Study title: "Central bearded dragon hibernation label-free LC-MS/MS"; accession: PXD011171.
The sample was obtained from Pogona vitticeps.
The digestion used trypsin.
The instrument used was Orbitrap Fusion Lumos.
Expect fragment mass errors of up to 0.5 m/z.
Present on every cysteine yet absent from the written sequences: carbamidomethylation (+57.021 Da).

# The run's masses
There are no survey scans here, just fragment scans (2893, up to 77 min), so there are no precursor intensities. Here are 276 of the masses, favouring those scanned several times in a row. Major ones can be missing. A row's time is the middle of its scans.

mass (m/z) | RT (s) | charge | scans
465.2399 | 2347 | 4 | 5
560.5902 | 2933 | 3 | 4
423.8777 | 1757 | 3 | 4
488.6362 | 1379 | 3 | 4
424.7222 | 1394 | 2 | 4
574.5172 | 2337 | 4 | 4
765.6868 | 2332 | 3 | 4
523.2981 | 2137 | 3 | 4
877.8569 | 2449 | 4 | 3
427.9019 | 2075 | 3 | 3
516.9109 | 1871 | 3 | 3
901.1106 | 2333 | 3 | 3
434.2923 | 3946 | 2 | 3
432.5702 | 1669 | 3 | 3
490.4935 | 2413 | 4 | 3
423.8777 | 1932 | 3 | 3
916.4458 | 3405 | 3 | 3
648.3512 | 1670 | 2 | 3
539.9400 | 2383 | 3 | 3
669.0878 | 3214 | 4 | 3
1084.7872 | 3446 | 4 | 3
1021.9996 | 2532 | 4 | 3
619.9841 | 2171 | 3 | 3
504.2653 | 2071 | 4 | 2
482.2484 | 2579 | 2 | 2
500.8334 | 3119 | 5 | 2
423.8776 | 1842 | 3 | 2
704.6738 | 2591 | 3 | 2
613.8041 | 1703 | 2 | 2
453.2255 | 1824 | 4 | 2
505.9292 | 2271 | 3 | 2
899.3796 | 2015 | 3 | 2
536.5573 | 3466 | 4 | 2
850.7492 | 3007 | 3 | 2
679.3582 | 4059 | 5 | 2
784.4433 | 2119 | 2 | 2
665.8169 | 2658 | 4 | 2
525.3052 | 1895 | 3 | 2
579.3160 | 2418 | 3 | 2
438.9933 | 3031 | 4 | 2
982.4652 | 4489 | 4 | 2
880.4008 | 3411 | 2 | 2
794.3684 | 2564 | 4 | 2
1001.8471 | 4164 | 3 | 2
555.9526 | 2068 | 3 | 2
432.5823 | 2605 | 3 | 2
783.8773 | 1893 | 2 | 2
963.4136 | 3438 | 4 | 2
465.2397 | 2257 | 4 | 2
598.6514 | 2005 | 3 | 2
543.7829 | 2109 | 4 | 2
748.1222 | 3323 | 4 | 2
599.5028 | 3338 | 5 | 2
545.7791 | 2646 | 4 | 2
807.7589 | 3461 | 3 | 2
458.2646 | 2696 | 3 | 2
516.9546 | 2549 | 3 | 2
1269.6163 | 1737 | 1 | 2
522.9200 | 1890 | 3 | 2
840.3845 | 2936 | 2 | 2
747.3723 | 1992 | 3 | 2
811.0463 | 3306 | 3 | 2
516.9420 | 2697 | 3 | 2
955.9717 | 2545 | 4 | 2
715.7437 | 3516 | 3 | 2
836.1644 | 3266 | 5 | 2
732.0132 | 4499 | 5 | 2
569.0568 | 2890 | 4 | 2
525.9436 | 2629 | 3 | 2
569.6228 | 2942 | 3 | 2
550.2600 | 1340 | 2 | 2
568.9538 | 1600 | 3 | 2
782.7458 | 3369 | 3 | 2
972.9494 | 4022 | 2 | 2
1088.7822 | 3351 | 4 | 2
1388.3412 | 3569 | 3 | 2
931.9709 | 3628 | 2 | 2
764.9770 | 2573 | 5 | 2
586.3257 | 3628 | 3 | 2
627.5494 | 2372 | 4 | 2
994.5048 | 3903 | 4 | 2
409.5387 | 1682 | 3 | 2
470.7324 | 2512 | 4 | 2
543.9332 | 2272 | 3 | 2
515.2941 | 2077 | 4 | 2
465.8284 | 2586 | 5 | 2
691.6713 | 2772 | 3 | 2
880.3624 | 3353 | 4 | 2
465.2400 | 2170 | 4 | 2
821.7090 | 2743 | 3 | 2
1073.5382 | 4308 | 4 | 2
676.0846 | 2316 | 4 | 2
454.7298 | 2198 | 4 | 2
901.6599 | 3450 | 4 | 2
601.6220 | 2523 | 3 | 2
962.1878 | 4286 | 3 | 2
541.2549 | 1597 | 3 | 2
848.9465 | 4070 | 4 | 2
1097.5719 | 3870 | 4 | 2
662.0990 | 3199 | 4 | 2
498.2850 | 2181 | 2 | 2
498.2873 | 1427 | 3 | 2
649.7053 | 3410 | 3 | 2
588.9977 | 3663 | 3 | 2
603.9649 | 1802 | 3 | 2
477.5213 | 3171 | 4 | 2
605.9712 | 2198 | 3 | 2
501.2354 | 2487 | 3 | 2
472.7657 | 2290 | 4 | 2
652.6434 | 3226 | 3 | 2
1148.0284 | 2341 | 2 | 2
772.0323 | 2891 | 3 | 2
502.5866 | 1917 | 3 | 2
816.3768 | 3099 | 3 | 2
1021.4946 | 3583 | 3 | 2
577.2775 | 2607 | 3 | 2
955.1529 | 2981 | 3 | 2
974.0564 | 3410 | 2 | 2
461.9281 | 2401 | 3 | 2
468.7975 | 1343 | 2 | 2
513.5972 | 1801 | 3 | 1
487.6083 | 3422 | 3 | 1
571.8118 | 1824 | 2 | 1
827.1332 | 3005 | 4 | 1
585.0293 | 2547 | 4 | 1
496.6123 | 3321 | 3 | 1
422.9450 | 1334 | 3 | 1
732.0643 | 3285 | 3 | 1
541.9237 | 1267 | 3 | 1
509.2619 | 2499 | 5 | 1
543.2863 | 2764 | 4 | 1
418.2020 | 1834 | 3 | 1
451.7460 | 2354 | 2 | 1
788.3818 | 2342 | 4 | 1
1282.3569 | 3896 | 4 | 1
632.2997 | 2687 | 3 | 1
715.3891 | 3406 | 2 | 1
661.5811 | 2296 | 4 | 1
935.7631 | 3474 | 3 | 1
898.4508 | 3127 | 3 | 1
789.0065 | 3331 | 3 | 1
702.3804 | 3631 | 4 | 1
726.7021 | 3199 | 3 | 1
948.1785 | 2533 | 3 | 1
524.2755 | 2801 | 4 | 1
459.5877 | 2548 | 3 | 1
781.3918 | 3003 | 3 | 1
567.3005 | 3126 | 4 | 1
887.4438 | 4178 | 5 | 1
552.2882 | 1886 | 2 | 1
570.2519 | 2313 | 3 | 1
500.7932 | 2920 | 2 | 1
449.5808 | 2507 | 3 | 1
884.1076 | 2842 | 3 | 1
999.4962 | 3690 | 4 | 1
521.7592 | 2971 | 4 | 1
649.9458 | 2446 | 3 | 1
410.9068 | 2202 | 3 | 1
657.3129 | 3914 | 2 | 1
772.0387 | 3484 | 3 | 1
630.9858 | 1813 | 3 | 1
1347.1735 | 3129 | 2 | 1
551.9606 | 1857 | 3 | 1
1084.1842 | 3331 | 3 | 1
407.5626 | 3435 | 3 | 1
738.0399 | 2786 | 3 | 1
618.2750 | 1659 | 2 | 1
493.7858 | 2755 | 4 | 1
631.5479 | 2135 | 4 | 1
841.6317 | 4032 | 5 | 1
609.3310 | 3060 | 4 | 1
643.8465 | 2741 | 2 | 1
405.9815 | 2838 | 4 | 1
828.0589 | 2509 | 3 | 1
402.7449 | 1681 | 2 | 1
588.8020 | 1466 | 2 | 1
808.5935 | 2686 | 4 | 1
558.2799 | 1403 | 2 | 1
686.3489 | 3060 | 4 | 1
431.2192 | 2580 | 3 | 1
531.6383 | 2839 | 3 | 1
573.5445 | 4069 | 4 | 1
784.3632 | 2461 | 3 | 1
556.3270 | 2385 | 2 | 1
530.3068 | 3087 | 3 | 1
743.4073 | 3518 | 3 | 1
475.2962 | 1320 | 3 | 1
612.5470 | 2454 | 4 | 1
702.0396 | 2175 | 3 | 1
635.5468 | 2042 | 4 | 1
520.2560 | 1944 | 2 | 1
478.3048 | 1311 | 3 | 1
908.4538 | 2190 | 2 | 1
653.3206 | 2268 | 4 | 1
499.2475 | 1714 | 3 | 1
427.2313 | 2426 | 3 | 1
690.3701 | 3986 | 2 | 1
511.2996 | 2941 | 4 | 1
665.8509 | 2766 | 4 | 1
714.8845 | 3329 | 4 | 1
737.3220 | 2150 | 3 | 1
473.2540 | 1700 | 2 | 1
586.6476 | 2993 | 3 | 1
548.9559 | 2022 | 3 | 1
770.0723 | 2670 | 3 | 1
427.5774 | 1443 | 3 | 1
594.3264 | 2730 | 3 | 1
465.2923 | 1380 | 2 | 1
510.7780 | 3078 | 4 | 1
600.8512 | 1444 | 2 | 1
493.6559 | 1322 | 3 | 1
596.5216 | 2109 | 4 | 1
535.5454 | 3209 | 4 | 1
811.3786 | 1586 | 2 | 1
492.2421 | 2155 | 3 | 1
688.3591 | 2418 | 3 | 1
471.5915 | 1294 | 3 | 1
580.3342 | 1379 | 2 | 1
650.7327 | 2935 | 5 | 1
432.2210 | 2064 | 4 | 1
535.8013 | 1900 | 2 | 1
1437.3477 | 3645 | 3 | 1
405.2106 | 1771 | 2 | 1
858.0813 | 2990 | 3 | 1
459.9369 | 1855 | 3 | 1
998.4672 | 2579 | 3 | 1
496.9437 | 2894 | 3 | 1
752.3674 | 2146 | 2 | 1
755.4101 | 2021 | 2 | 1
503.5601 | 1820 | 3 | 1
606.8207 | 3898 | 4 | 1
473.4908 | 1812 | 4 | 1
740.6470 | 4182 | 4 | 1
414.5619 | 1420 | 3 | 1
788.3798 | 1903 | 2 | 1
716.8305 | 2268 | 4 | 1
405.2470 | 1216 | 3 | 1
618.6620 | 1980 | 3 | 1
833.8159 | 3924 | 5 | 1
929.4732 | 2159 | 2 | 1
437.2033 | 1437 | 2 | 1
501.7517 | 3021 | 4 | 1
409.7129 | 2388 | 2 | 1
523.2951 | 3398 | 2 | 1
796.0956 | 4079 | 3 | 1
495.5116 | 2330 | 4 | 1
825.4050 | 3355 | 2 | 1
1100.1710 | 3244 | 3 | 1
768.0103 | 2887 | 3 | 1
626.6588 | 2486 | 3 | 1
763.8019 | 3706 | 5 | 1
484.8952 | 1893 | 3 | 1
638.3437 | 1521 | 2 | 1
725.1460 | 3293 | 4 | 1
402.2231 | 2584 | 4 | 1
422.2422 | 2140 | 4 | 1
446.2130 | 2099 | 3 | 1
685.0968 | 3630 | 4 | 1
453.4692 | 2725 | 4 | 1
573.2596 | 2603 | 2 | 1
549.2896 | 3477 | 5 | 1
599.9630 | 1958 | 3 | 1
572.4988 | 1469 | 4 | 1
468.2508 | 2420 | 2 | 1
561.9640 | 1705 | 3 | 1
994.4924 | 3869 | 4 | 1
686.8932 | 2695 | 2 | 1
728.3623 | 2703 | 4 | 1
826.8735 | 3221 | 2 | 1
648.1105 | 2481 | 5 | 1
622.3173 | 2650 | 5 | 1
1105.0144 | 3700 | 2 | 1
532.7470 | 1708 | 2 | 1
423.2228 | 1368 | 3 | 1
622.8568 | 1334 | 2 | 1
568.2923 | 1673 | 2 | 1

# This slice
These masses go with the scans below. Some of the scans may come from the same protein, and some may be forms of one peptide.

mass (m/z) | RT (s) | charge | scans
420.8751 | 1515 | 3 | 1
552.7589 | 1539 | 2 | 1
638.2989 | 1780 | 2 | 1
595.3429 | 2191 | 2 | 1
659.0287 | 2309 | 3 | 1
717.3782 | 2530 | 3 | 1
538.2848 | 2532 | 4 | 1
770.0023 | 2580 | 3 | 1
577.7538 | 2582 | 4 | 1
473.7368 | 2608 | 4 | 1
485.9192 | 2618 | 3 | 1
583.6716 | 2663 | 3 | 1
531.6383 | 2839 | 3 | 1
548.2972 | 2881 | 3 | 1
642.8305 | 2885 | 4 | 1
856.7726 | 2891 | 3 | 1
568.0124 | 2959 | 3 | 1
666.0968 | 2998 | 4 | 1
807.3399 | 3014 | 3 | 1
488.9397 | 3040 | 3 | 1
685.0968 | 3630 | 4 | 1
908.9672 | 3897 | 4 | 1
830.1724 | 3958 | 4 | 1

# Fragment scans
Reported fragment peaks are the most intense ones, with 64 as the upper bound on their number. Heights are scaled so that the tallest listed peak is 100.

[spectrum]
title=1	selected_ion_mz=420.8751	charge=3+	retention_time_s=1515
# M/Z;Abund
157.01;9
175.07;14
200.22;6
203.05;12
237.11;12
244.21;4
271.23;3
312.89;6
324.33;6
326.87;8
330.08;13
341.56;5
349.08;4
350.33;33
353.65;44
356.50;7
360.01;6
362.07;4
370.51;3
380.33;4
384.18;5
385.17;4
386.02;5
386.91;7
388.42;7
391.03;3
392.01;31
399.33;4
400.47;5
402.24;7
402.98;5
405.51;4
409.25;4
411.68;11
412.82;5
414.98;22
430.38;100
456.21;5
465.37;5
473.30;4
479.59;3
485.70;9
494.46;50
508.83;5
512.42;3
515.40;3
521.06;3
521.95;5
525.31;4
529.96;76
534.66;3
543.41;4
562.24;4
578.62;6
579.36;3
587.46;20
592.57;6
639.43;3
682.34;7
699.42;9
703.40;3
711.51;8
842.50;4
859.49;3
Top hit: SDAKCPEAARR, almost certain
Labelled peaks:
- y1-18, 157.01
- y1, 175.07
- b2, 203.05
- y4^2, 237.11
- b6^2 or y8^3, 330.08
- y6^2, 350.33
- y9^3, 353.65
- y10^3, 392.01
- parent-18^3, 414.98
- y7^2 or b8^2, 430.38
- y4-17, 456.21
- y4, 473.30
- y8-17^2 or y8-18^2, 485.70
- y8^2, 494.46
- y9^2, 529.96
- b5, 562.24
- y10^2, 587.46
- y6, 699.42

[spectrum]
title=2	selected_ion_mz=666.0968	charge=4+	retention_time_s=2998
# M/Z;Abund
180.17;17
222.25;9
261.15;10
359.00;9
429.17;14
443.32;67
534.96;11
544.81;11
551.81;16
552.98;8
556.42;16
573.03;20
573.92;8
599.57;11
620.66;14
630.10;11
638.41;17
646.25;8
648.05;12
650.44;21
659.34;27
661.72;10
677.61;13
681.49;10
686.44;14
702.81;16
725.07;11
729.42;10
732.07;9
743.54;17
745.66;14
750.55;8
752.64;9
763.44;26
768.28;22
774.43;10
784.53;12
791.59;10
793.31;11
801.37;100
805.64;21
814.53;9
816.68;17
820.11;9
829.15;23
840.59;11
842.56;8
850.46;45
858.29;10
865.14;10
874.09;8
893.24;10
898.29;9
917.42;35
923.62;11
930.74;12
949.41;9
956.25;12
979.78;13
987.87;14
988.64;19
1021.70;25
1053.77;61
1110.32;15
Top hit: no peptide assigned

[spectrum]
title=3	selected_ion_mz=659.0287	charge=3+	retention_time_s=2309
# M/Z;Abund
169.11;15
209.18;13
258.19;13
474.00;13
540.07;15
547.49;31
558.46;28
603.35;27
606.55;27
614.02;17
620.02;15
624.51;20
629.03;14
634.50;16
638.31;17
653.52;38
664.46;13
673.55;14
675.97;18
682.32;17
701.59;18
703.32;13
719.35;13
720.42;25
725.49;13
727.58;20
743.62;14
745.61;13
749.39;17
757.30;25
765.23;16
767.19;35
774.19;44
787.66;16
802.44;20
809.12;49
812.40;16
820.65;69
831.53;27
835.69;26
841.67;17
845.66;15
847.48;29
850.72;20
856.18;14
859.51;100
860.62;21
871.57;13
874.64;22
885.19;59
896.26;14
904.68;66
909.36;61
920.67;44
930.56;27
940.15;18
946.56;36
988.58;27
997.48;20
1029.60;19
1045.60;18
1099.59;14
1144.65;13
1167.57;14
Top hit: SAVTSQEKVVVQEESVKK, almost certain
Labelled peaks:
- b3, 258.19
- y8^2, 474.00
- y16^3, 606.55
- b12-18^2, 620.02
- b12^2, 629.03
- parent-18^3, 653.52
- y12^2, 701.59
- b7, 703.32
- y6, 719.35
- y14^2, 809.12
- b8, 831.53
- y7, 847.48
- y15^2, 859.51
- y16^2, 909.36
- b9, 930.56
- y8, 946.56
- b10, 1029.60
- y9, 1045.60
- y10, 1144.65

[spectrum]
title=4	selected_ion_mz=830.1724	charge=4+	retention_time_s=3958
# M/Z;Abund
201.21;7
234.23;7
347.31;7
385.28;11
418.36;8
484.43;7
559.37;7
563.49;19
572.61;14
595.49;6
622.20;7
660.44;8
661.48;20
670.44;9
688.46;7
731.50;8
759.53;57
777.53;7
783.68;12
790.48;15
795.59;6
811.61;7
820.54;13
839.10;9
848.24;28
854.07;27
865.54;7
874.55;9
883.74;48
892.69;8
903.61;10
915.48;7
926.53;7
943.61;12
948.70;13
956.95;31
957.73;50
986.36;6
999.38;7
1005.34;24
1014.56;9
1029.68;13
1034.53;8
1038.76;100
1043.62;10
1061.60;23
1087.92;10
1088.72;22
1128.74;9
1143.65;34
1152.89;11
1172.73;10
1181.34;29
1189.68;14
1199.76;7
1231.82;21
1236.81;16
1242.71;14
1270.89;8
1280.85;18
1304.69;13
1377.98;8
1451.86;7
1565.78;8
Top hit: VTYKAPVPTGEVYFAENFDKGTLEGWALSK, almost certain
Labelled peaks:
- b2, 201.21
- y2, 234.23
- y3, 347.31
- y4, 418.36
- b5 or b11-18^2, 563.49
- b11^2, 572.61
- y11^2, 595.49
- b6, 660.44
- y6, 661.48
- a7, 731.50
- b7, 759.53
- y14^2, 783.68
- y7, 790.48
- y15-18^2, 839.10
- y15^2, 848.24
- y23^3, 854.07
- y16-18^2, 874.55
- y16^2, 883.74
- y8, 903.61
- y17^2, 956.95
- b10, 1014.56
- y18-18^2, 1029.68
- y18^2, 1038.76
- y10-18, 1043.62
- y10, 1061.60
- y19^2, 1087.92
- b11, 1143.65
- y20^2, 1152.89
- y21^2, 1181.34
- y11, 1189.68
- y22^2, 1231.82
- b12, 1242.71
- y12, 1304.69
- y13, 1451.86
- y14, 1565.78

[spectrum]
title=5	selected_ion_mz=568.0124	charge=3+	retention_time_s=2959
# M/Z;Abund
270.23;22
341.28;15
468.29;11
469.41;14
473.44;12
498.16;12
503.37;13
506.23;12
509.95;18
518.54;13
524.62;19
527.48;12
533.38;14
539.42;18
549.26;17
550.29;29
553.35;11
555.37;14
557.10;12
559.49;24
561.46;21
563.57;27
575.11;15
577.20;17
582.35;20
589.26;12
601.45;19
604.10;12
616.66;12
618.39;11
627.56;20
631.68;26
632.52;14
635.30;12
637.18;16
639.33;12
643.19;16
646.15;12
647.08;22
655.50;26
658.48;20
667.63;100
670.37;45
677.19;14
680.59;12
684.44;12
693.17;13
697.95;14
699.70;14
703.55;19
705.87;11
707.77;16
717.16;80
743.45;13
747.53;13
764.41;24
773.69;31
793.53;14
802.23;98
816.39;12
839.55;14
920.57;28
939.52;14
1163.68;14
Top hit: VGLVAVDKGVYVLNKK, almost certain
Labelled peaks:
- b3, 270.23
- a4, 341.28
- b6, 539.42
- y10^2, 582.35
- y5, 601.45
- y12^2, 667.63
- y13^2, 717.16
- y6, 764.41
- y14^2, 773.69
- y15^2, 802.23
- b9, 839.55
- y8, 920.57
- y10, 1163.68

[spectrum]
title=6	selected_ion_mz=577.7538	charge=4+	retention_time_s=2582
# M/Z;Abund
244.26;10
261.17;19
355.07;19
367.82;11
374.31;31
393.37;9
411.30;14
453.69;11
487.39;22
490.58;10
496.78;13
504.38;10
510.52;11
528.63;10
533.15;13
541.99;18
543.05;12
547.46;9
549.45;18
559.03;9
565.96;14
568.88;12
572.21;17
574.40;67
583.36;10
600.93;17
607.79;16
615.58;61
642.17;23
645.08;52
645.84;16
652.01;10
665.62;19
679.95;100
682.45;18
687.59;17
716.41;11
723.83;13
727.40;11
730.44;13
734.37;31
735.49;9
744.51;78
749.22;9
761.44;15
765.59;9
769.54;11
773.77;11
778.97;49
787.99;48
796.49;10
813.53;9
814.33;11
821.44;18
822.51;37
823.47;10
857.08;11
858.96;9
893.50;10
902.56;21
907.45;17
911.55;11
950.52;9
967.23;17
Top hit: ICHGDVCRCAEESCSLLNK, almost certain
Labelled peaks:
- y4^2 or y2-17, 244.26
- y2, 261.17
- y3, 374.31
- b3 or y7^2, 411.30
- y4, 487.39
- y5, 574.40
- b5, 583.36
- b10^2, 615.58
- b11^2, 679.95
- y6-18, 716.41
- y6, 734.37
- y6+i, 735.49
- b12^2, 744.51
- b13-18^2, 778.97
- b13^2, 787.99
- a7 or y13^2, 814.33
- y7, 821.44
- b15-18^2, 902.56
- b15^2, 911.55
- y8, 950.52

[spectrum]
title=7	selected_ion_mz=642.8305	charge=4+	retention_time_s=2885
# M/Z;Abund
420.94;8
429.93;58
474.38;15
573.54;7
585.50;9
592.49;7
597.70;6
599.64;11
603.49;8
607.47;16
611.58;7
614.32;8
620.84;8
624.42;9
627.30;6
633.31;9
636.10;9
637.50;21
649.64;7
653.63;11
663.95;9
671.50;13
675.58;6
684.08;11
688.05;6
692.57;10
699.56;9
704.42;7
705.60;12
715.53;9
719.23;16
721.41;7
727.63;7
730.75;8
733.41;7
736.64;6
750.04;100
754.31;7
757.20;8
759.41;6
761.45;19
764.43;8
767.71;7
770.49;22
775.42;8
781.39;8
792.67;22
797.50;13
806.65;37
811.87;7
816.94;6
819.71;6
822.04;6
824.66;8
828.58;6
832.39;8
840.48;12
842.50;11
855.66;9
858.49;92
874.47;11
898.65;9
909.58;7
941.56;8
Top hit: GVQKEEVKAEDLGDIVPGTEPETK, almost certain
Labelled peaks:
- y8^2, 429.93
- y4, 474.38
- y5 or b17^3, 603.49
- b11^2, 607.47
- b12^2, 663.95
- b6, 671.50
- b13^2, 692.57
- y6, 704.42
- b14^2, 750.04
- y7, 761.45
- b7, 770.49
- b15-18^2, 797.50
- b15^2, 806.65
- y8-18, 840.48
- y8, 858.49
- b8, 898.65

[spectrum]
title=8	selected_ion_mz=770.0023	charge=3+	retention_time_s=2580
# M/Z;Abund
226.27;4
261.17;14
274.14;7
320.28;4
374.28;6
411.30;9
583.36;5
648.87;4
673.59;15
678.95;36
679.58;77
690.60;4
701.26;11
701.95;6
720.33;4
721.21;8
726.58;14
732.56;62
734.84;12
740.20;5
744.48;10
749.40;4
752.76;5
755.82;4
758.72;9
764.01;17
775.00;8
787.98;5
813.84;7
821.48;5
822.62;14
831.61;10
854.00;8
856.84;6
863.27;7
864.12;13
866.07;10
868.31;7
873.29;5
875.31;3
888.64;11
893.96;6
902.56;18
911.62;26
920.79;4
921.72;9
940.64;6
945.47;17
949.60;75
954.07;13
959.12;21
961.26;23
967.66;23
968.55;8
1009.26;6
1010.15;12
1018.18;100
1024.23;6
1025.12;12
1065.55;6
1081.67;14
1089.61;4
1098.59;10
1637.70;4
Same neutral mass as scan 6, at another charge and at about the same time. Shared peaks include scan 6's b5, b11^2, b12^2, b13^2, b15^2, y2, y3 and y7.
Top hit: ICHGDVCRCAEESCSLLNK, almost certain
Labelled peaks:
- y2, 261.17
- b2, 274.14
- y3, 374.28
- b3 or y7^2, 411.30
- b5, 583.36
- y17^3, 678.95
- b11^2, 679.58
- y18^3, 732.56
- b12^2, 744.48
- parent-18^3, 764.01
- b13^2, 787.98
- y13^2, 813.84
- y7, 821.48
- y14^2, 863.27
- b15-18^2, 902.56
- b15^2, 911.62
- y15^2, 920.79
- y16-18^2, 940.64
- y16^2, 949.60
- b16-18^2, 959.12
- b16^2, 967.66
- y17^2, 1018.18
- b18^2, 1081.67

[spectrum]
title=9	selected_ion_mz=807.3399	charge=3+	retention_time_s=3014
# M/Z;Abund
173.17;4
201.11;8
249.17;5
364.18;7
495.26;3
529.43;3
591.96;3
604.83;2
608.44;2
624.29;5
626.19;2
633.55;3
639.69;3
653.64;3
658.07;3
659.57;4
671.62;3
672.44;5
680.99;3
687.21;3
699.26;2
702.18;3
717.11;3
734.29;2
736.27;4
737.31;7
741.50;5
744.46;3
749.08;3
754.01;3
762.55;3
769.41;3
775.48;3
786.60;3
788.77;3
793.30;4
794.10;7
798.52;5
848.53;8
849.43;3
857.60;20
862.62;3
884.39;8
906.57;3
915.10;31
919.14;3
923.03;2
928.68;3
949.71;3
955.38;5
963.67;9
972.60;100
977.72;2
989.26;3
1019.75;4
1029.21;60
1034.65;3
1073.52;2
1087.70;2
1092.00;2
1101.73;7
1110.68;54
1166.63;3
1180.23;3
Top hit: AEYIDDQNECRAAFLECCR, almost certain
Labelled peaks:
- a2, 173.17
- b2, 201.11
- b3, 364.18
- y3, 495.26
- y9^2, 591.96
- y4, 624.29
- y5, 737.31
- y13-18^2, 848.53
- y13^2, 857.60
- y6, 884.39
- y14^2, 915.10
- y7, 955.38
- b16^2, 963.67
- y15^2, 972.60
- y16^2, 1029.21
- y17^2, 1110.68

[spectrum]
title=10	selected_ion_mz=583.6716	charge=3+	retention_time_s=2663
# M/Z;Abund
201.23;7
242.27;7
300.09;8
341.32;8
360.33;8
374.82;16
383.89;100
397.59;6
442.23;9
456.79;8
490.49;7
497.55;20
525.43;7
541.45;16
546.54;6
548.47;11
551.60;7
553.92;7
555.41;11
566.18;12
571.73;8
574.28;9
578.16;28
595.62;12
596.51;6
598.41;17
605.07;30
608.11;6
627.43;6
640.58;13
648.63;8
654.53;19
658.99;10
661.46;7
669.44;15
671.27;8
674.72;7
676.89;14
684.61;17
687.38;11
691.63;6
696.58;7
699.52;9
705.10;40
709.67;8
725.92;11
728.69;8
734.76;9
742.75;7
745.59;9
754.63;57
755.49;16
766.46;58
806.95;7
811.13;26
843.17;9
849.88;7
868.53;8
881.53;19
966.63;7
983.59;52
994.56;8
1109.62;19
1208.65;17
Top hit: KLVTVVDLDPATHGKR, almost certain
Labelled peaks:
- b2, 242.27
- b3, 341.32
- y3, 360.33
- y7^2, 383.89
- b4, 442.23
- b5, 541.45
- y10^2, 555.41
- y5, 598.41
- y11^2, 605.07
- b6, 640.58
- y12^2, 654.53
- y6, 669.44
- y13^2, 705.10
- y14-18^2, 745.59
- y14^2, 754.63
- y7, 766.46
- y15^2, 811.13
- b8, 868.53
- y8, 881.53
- b9-17, 966.63
- b9, 983.59
- y9, 994.56
- y10, 1109.62
- y11, 1208.65

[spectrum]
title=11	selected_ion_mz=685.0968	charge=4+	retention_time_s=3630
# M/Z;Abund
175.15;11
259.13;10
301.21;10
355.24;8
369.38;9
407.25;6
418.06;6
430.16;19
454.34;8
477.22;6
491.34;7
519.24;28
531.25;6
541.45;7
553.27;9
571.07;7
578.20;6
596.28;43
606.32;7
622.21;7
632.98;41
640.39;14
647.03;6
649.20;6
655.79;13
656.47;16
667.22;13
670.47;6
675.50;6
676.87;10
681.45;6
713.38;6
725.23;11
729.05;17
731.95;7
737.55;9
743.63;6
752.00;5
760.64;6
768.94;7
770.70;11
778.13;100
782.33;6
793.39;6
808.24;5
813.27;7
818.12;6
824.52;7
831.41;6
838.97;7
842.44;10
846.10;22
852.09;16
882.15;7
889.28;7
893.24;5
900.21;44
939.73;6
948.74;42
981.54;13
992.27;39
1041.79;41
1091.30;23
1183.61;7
Top hit: AMPEKVVSPPFPFVETAADTYERR, almost certain
Labelled peaks:
- y1, 175.15
- y8^2, 491.34
- y13^3 or b10^2, 519.24
- y16^3, 632.98
- y11^2 or y17-18^3, 655.79
- b6, 656.47
- b7-18, 737.55
- y20^3, 770.70
- y13^2, 778.13
- b8-18, 824.52
- b8, 842.44
- y22^3, 846.10
- y15^2, 900.21
- y16^2, 948.74
- y8, 981.54
- y17^2, 992.27
- y18^2, 1041.79
- y19^2, 1091.30
- b11, 1183.61

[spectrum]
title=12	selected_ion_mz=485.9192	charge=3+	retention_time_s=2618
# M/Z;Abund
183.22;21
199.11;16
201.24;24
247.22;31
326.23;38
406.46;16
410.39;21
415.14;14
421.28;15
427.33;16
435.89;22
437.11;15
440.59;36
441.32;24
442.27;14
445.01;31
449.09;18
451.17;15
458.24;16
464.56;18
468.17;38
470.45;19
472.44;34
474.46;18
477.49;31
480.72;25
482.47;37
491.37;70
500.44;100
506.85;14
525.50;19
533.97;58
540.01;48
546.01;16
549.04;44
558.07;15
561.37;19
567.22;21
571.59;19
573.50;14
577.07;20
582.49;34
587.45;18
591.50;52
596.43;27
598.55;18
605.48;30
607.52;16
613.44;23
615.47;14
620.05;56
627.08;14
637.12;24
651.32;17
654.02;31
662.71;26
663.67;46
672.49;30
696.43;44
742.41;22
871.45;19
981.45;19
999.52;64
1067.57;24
Top hit: EKQAREEQPLDI, highly likely / EKQRAEEQPLDI, less likely
These differ by one swap of neighbours.
Labelled peaks (first sequence):
- y2, 247.22
- b7-18^2, 427.33
- b8-18^2 or y8-18^2, 491.37
- y8^2 or b8^2, 500.44
- b9-18^2, 540.01
- b9^2, 549.04
- b5-17 or b10-18^2, 596.43
- b10^2, 605.48
- b5, 613.44
- b11-18^2, 654.02
- b11^2, 662.71
- y11^2, 663.67
- b6, 742.41
- b7, 871.45
- b8-18 or y8-18, 981.45
- y8 or b8, 999.52

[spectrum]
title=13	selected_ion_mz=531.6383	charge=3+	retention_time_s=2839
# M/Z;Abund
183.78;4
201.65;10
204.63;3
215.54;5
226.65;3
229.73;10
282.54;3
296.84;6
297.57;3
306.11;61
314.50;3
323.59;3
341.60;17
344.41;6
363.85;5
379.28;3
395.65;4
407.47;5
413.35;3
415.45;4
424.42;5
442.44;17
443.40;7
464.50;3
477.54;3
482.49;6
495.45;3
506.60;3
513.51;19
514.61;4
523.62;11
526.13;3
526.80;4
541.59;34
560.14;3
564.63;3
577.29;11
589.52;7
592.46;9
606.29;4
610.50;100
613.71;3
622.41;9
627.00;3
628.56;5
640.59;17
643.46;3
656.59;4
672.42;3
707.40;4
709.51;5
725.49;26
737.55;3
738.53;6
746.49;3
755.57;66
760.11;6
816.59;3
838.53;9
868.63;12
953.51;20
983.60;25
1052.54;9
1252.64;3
Compared with scan 10, this peptide measures about 156.10 Da lighter. Shared peaks include that scan's b5, b6, b8 and b9. Moved by the same mass, divided by the ion's charge: that scan's y6 to 513.51 (y5 here), y7 to 610.50 (y6 here), y7^2 to 306.11 (y6^2 here), y8 to 725.49 (y7 here), y9 to 838.53 (y8 here).
Top hit: KLVTVVDLDPATHGK, almost certain
Labelled peaks:
- y6^2, 306.11
- b3 or y3, 341.60
- y4 or b4, 442.44
- y5-18, 495.45
- y5, 513.51
- y5+i, 514.61
- b5-18, 523.62
- y10^2, 526.80
- b5, 541.59
- y6-18, 592.46
- y6, 610.50
- b6-18, 622.41
- b6, 640.59
- y7, 725.49
- b7-18, 737.55
- b7, 755.57
- y8, 838.53
- b8, 868.63
- y9, 953.51
- b9, 983.60
- y10, 1052.54

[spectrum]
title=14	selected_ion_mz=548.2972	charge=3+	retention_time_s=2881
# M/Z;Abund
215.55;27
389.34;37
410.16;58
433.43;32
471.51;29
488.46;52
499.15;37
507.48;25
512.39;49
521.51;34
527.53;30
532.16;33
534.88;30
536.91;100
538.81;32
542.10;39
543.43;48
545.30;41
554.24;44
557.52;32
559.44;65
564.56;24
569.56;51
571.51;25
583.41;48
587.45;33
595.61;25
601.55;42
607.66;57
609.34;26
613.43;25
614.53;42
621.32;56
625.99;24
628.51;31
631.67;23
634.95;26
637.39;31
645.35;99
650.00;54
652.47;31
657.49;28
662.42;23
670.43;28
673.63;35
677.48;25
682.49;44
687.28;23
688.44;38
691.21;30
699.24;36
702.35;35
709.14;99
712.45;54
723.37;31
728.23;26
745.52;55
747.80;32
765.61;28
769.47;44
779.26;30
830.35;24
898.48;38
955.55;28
Top hit: RIEIAEGEGEAVLTR, almost certain
Labelled peaks:
- y3, 389.34
- y4, 488.46
- b4, 512.39
- y5, 559.44
- b5, 583.41
- y6-18, 670.43
- y13^2, 687.28
- y6, 688.44
- b6, 712.45
- y7, 745.52
- b7, 769.47
- b8, 898.48
- b9, 955.55

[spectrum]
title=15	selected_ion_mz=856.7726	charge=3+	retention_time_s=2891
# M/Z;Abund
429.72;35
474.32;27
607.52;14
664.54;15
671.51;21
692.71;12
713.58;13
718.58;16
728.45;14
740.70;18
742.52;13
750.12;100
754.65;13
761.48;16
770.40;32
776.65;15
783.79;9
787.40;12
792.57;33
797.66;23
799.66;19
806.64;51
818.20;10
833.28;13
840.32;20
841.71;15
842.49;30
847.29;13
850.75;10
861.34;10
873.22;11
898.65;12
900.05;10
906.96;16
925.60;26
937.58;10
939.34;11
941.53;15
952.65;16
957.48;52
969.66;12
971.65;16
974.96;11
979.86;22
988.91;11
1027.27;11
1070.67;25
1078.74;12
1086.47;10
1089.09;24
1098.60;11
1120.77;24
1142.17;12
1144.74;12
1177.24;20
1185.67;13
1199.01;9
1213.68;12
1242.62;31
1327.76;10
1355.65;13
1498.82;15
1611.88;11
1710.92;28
The same neutral mass as scan 7, in a different charge state and at about the same time. Recurring here: scan 7's b8, b11^2, b13^2, b14^2, b15^2, y4, y7 and y8^2.
Top hit: GVQKEEVKAEDLGDIVPGTEPETK, almost certain
Labelled peaks:
- y8^2, 429.72
- y4, 474.32
- b11^2, 607.52
- b6, 671.51
- b13^2, 692.71
- b14^2, 750.12
- y7, 761.48
- b7, 770.40
- b15-18^2, 797.66
- b15^2, 806.64
- b8, 898.65
- y17^2, 900.05
- b9-17, 952.65
- y9, 957.48
- b9, 969.66
- y10 or a10, 1070.67
- y20^2, 1078.74
- b10, 1098.60
- y11, 1185.67
- b11, 1213.68
- y12, 1242.62
- y13, 1355.65
- b14, 1498.82
- b15, 1611.88
- b16, 1710.92

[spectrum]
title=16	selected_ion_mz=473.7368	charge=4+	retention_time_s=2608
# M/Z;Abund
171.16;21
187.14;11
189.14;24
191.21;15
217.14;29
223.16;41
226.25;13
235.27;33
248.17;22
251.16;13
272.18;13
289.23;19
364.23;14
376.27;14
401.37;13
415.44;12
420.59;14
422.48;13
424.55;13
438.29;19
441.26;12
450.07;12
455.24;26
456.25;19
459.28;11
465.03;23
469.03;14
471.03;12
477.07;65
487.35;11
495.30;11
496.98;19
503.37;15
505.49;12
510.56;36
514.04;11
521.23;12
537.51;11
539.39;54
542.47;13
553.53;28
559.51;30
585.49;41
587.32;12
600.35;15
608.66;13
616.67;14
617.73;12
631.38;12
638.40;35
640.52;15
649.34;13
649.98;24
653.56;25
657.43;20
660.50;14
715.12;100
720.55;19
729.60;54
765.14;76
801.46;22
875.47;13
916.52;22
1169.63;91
Top hit: TDFACKPGVDYVYKTK, almost certain
Labelled peaks:
- a2, 189.14
- b2, 217.14
- y2, 248.17
- b3, 364.23
- y3, 376.27
- y6^2, 401.37
- y13^3, 510.56
- y4, 539.39
- y10^2, 585.49
- y5, 638.40
- y11-18^2, 640.52
- y11^2, 649.34
- y12-18^2, 720.55
- y12^2, 729.60
- y13^2, 765.14
- y6, 801.46
- y7, 916.52
- y10, 1169.63

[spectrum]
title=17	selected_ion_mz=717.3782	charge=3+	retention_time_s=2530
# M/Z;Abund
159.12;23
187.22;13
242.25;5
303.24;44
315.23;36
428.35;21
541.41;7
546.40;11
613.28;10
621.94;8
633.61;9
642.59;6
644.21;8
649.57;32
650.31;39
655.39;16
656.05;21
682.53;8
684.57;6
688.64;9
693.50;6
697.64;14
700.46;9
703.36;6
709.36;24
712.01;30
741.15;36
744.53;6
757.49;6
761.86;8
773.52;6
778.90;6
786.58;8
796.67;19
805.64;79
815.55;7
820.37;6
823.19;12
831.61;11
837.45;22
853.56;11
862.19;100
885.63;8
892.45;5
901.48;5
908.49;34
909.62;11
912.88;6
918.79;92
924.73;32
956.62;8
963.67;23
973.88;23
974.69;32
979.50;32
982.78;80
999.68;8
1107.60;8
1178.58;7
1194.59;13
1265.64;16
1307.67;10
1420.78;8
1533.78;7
Top hit: SVQLIESKASKAAQYQDQR, almost certain
Labelled peaks:
- a2, 159.12
- b2, 187.22
- y2, 303.24
- b3, 315.23
- b4, 428.35
- b5, 541.41
- y4, 546.40
- b12^2, 621.94
- y11^2, 633.61
- y17^3, 655.39
- y18^3 or y12-18^2, 688.64
- y12^2, 697.64
- y5, 709.36
- y13^2, 741.15
- b7, 757.49
- y14-18^2, 796.67
- y14^2, 805.64
- y6-17, 820.37
- y6, 837.45
- y15^2, 862.19
- b8, 885.63
- y7, 908.49
- y7+i, 909.62
- y16^2, 918.79
- b17^2, 924.73
- b9, 956.62
- y8, 979.50
- y17^2, 982.78
- y9, 1107.60
- y10, 1194.59
- y11, 1265.64

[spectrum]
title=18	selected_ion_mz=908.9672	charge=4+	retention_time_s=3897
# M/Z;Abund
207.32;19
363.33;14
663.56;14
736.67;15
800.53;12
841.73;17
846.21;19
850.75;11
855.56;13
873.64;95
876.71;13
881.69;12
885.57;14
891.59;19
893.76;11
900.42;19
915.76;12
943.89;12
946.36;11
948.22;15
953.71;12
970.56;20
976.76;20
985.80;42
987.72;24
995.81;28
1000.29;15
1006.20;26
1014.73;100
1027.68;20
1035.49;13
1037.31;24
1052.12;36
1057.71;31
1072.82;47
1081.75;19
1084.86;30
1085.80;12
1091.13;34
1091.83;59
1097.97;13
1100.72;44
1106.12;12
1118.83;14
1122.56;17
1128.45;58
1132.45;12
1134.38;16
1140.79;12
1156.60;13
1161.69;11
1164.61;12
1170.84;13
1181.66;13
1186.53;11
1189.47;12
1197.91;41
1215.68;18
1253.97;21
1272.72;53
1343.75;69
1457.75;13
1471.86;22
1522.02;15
Top hit: AYQTQGGSGNYLHLAVSATELKAGDNLPINFNLR, highly likely
Labelled peaks:
- b3, 363.33
- y13^2, 736.67
- y7-18, 855.56
- y7, 873.64
- y17^2, 943.89
- b10-18, 946.36
- y27^3, 976.76
- y28^3, 995.81
- y29^3, 1014.73
- y19-18^2, 1027.68
- y30^3, 1057.71
- b21^2, 1081.75
- y31^3, 1091.13
- y9, 1100.72
- y21^2, 1128.45
- y10, 1215.68
- y23^2, 1253.97
- y11, 1272.72
- y12, 1343.75
- y13, 1471.86

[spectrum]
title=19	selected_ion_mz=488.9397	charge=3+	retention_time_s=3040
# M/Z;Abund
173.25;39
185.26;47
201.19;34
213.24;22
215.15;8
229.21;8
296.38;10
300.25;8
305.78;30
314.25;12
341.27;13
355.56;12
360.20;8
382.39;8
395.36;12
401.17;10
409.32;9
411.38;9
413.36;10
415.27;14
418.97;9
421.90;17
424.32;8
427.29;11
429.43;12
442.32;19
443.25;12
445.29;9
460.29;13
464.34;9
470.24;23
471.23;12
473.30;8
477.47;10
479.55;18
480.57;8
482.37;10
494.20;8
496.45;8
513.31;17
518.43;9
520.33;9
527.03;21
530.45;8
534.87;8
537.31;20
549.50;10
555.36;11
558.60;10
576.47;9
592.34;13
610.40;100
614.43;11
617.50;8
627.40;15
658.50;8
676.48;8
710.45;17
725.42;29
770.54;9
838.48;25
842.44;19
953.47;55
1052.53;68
Against scan 13, this peptide measures about 128.10 Da lighter. Shared peaks include that scan's y5, y6, y6^2, y7, y8, y9, y10 and y10^2. Moved by the same mass: that scan's b5 to 413.36 (b4 here), b7 to 627.40 (b6 here).
Top hit: LVTVVDLDPATHGK, almost certain
Labelled peaks:
- a2, 185.26
- b2, 213.24
- y6^2, 305.78
- b3, 314.25
- y3, 341.27
- b4-18, 395.36
- b4, 413.36
- y4, 442.32
- y9^2, 477.47
- y5, 513.31
- y10^2, 527.03
- y11^2, 576.47
- y6-18, 592.34
- y6, 610.40
- b6, 627.40
- y13^2, 676.48
- y7, 725.42
- y8, 838.48
- y9, 953.47
- y10, 1052.53

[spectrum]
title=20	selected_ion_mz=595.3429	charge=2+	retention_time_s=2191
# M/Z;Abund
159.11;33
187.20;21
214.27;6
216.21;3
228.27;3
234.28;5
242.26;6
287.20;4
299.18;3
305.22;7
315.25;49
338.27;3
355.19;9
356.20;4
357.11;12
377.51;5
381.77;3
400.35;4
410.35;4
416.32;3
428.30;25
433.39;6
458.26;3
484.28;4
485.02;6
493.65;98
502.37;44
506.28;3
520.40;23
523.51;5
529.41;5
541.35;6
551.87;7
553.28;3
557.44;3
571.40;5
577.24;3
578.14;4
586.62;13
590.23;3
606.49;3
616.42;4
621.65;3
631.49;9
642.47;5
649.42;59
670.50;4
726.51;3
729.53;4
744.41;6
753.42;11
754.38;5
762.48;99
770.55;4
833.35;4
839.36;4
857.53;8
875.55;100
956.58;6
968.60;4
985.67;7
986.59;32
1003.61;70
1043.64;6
Against scan 17, the neutral mass is about 960.44 Da lighter. Shared peaks include that scan's b2, b3, b4, b5 and b9. Moved by the same mass, divided by the ion's charge: that scan's y10 to 234.28 (y2 here), y11 to 305.22 (y3 here), y15^2 to 381.77 (y7^2 here), y17^2 to 502.37 (y9^2 here).
Top hit: SVQLIESKASK, almost certain
Labelled peaks:
- a2, 159.11
- b2, 187.20
- y2-18, 216.21
- y2, 234.28
- y3, 305.22
- b3, 315.25
- y7^2, 381.77
- a4, 400.35
- b4-18, 410.35
- y4-17, 416.32
- b4, 428.30
- y4, 433.39
- y9^2, 502.37
- y5, 520.40
- b5, 541.35
- y10^2, 551.87
- parent-18^2, 586.62
- y6-18, 631.49
- a6, 642.47
- y6, 649.42
- b6, 670.50
- y7-18, 744.41
- y7, 762.48
- y8, 875.55
- b9, 956.58
- y9-18, 985.67
- y9-17, 986.59
- y9, 1003.61
- b10, 1043.64

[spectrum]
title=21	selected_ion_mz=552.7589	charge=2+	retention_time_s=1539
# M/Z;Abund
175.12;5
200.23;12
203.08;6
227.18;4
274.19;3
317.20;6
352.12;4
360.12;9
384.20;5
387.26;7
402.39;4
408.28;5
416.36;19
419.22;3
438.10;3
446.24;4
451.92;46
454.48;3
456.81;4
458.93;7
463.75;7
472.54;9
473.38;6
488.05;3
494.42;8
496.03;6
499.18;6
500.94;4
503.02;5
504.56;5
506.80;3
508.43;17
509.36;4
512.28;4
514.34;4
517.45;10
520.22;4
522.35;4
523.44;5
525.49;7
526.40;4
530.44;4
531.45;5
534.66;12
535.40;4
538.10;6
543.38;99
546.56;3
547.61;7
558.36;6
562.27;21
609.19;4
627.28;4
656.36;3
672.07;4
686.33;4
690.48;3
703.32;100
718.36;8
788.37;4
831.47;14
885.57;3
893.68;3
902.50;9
Relative to scan 1, this peptide measures about 156.10 Da lighter. The peaks in common include scan 1's b2 and b5. Shifted by that mass, divided by the ion's charge: scan 1's y4 to 317.20 (y3 here), y6 to 543.38 (y5 here), y8^2 to 416.36 (y7^2 here), y9^2 to 451.92 (y8^2 here).
Top hit: SDAKCPEAAR, almost certain
Labelled peaks:
- b2, 203.08
- b3, 274.19
- y3, 317.20
- b4-18, 384.20
- y7^2, 416.36
- y4, 446.24
- y8^2, 451.92
- y5, 543.38
- b5, 562.27
- y6-17, 686.33
- y6, 703.32
- b7, 788.37
- y7, 831.47
- y8, 902.50

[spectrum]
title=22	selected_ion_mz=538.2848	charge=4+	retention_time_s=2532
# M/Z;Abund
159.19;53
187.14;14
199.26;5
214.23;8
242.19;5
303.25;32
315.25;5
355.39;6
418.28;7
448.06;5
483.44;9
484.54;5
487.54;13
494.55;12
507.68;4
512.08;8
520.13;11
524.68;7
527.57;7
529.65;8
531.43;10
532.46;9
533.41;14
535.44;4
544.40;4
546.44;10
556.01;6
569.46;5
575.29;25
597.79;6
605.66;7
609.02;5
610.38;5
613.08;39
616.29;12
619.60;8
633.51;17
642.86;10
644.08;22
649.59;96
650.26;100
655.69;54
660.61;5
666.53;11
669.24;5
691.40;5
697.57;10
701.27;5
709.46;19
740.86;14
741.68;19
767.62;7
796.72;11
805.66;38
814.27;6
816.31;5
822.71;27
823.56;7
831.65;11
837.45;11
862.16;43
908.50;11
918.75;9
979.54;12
Same neutral mass as scan 17, in a different charge state and at about the same time. Recurring here: scan 17's y8, y11^2, y12^2, y13^2, y14^2, y15^2, y16^2 and y17^3.
Top hit: SVQLIESKASKAAQYQDQR, almost certain
Labelled peaks:
- a2, 159.19
- b2, 187.14
- y2, 303.25
- b3, 315.25
- y5^2, 355.39
- y3, 418.28
- y13^3, 494.55
- y4, 546.44
- y15^3, 575.29
- y10^2, 597.79
- y16^3 or b12-18^2, 613.08
- y11^2, 633.51
- y17^3, 655.69
- y5-18, 691.40
- y12^2, 697.57
- y5, 709.46
- y13^2, 740.86
- y14^2, 805.66
- y6, 837.45
- y15^2, 862.16
- y7, 908.50
- y16^2, 918.75
- y8, 979.54

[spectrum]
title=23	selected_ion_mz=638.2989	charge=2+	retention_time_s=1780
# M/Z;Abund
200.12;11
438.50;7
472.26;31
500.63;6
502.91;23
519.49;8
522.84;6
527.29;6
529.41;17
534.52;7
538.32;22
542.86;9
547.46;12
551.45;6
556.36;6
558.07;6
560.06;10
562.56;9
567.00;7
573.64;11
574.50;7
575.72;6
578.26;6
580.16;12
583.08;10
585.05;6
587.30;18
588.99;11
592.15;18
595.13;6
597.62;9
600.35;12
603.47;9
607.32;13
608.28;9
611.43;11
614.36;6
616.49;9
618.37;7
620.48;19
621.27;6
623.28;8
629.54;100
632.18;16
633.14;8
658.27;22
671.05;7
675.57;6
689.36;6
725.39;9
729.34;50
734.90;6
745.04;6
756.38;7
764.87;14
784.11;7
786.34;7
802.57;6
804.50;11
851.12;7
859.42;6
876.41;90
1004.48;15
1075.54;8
Top hit: EAAKFAADHCR, almost certain
Labelled peaks:
- y3, 472.26
- y8^2, 502.91
- b5-18 or y9-18^2, 529.41
- y9^2, 538.32
- b5, 547.46
- y4, 587.30
- b6-18, 600.35
- b6, 618.37
- parent-18^2, 629.54
- y5, 658.27
- b7, 689.36
- y6, 729.34
- b8-18, 786.34
- b8, 804.50
- y7-17, 859.42
- y7, 876.41
- y8, 1004.48
- y9, 1075.54

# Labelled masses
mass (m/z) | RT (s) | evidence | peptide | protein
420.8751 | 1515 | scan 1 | SDAKCPEAARR | Complement C3 (A0ABM5FQH8) (or a close relative)
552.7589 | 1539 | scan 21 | SDAKCPEAAR | Complement C3 (A0ABM5FQH8) (or a close relative)
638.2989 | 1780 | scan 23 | EAAKFAADHCR | PDHA1
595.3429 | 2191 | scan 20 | SVQLIESKASK | Complement C3 (A0ABM5FQH8)
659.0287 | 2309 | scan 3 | SAVTSQEKVVVQEESVKK | TTN
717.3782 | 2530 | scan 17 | SVQLIESKASKAAQYQDQR | Complement C3 (A0ABM5FQH8)
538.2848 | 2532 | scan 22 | SVQLIESKASKAAQYQDQR | Complement C3 (A0ABM5FQH8)
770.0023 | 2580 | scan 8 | ICHGDVCRCAEESCSLLNK | Complement C3 (A0ABM5FQH8)
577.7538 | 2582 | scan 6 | ICHGDVCRCAEESCSLLNK | Complement C3 (A0ABM5FQH8)
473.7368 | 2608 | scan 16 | TDFACKPGVDYVYKTK | a variant or close relative of Complement C3 (A0ABM5FQH8)
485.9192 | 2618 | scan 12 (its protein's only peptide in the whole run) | EKQAREEQPLDI | CACYBP (rests on one peptide)
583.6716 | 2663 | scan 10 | KLVTVVDLDPATHGKR | Complement C3 (A0ABM5FQH8)
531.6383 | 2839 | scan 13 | KLVTVVDLDPATHGK | Complement C3 (A0ABM5FQH8)
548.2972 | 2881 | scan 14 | RIEIAEGEGEAVLTR | a variant or close relative of Complement C3 (A0ABM5FQH8)
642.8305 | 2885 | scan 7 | GVQKEEVKAEDLGDIVPGTEPETK | Complement C3 (A0ABM5FQH8)
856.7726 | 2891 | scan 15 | GVQKEEVKAEDLGDIVPGTEPETK | Complement C3 (A0ABM5FQH8)
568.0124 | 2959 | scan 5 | VGLVAVDKGVYVLNKK | Complement C3 (A0ABM5FQH8)
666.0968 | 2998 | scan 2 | unknown | -
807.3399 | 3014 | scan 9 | AEYIDDQNECRAAFLECCR | Complement C3 (A0ABM5FQH8)
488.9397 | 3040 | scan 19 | LVTVVDLDPATHGK | Complement C3 (A0ABM5FQH8)
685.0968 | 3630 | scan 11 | AMPEKVVSPPFPFVETAADTYERR | TTN
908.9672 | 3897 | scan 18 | AYQTQGGSGNYLHLAVSATELKAGDNLPINFNLR | Complement C3 (A0ABM5FQH8)
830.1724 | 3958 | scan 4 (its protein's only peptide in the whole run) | VTYKAPVPTGEVYFAENFDKGTLEGWALSK | CANX (rests on one peptide)

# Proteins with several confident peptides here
- Scans 1, 5, 6, 7, 8, 9, 10, 13, 14, 15, 16, 17, 18, 19, 20, 21 and 22: 14 peptides of Complement C3 (C3, A0ABM5FQH8) or of its close relatives.
- Scans 3 and 11: 2 peptides of Titin (TTN, A0ABM5EUM0). These scans cover residues 835-858 and 34912-34929 of its 35318 residues.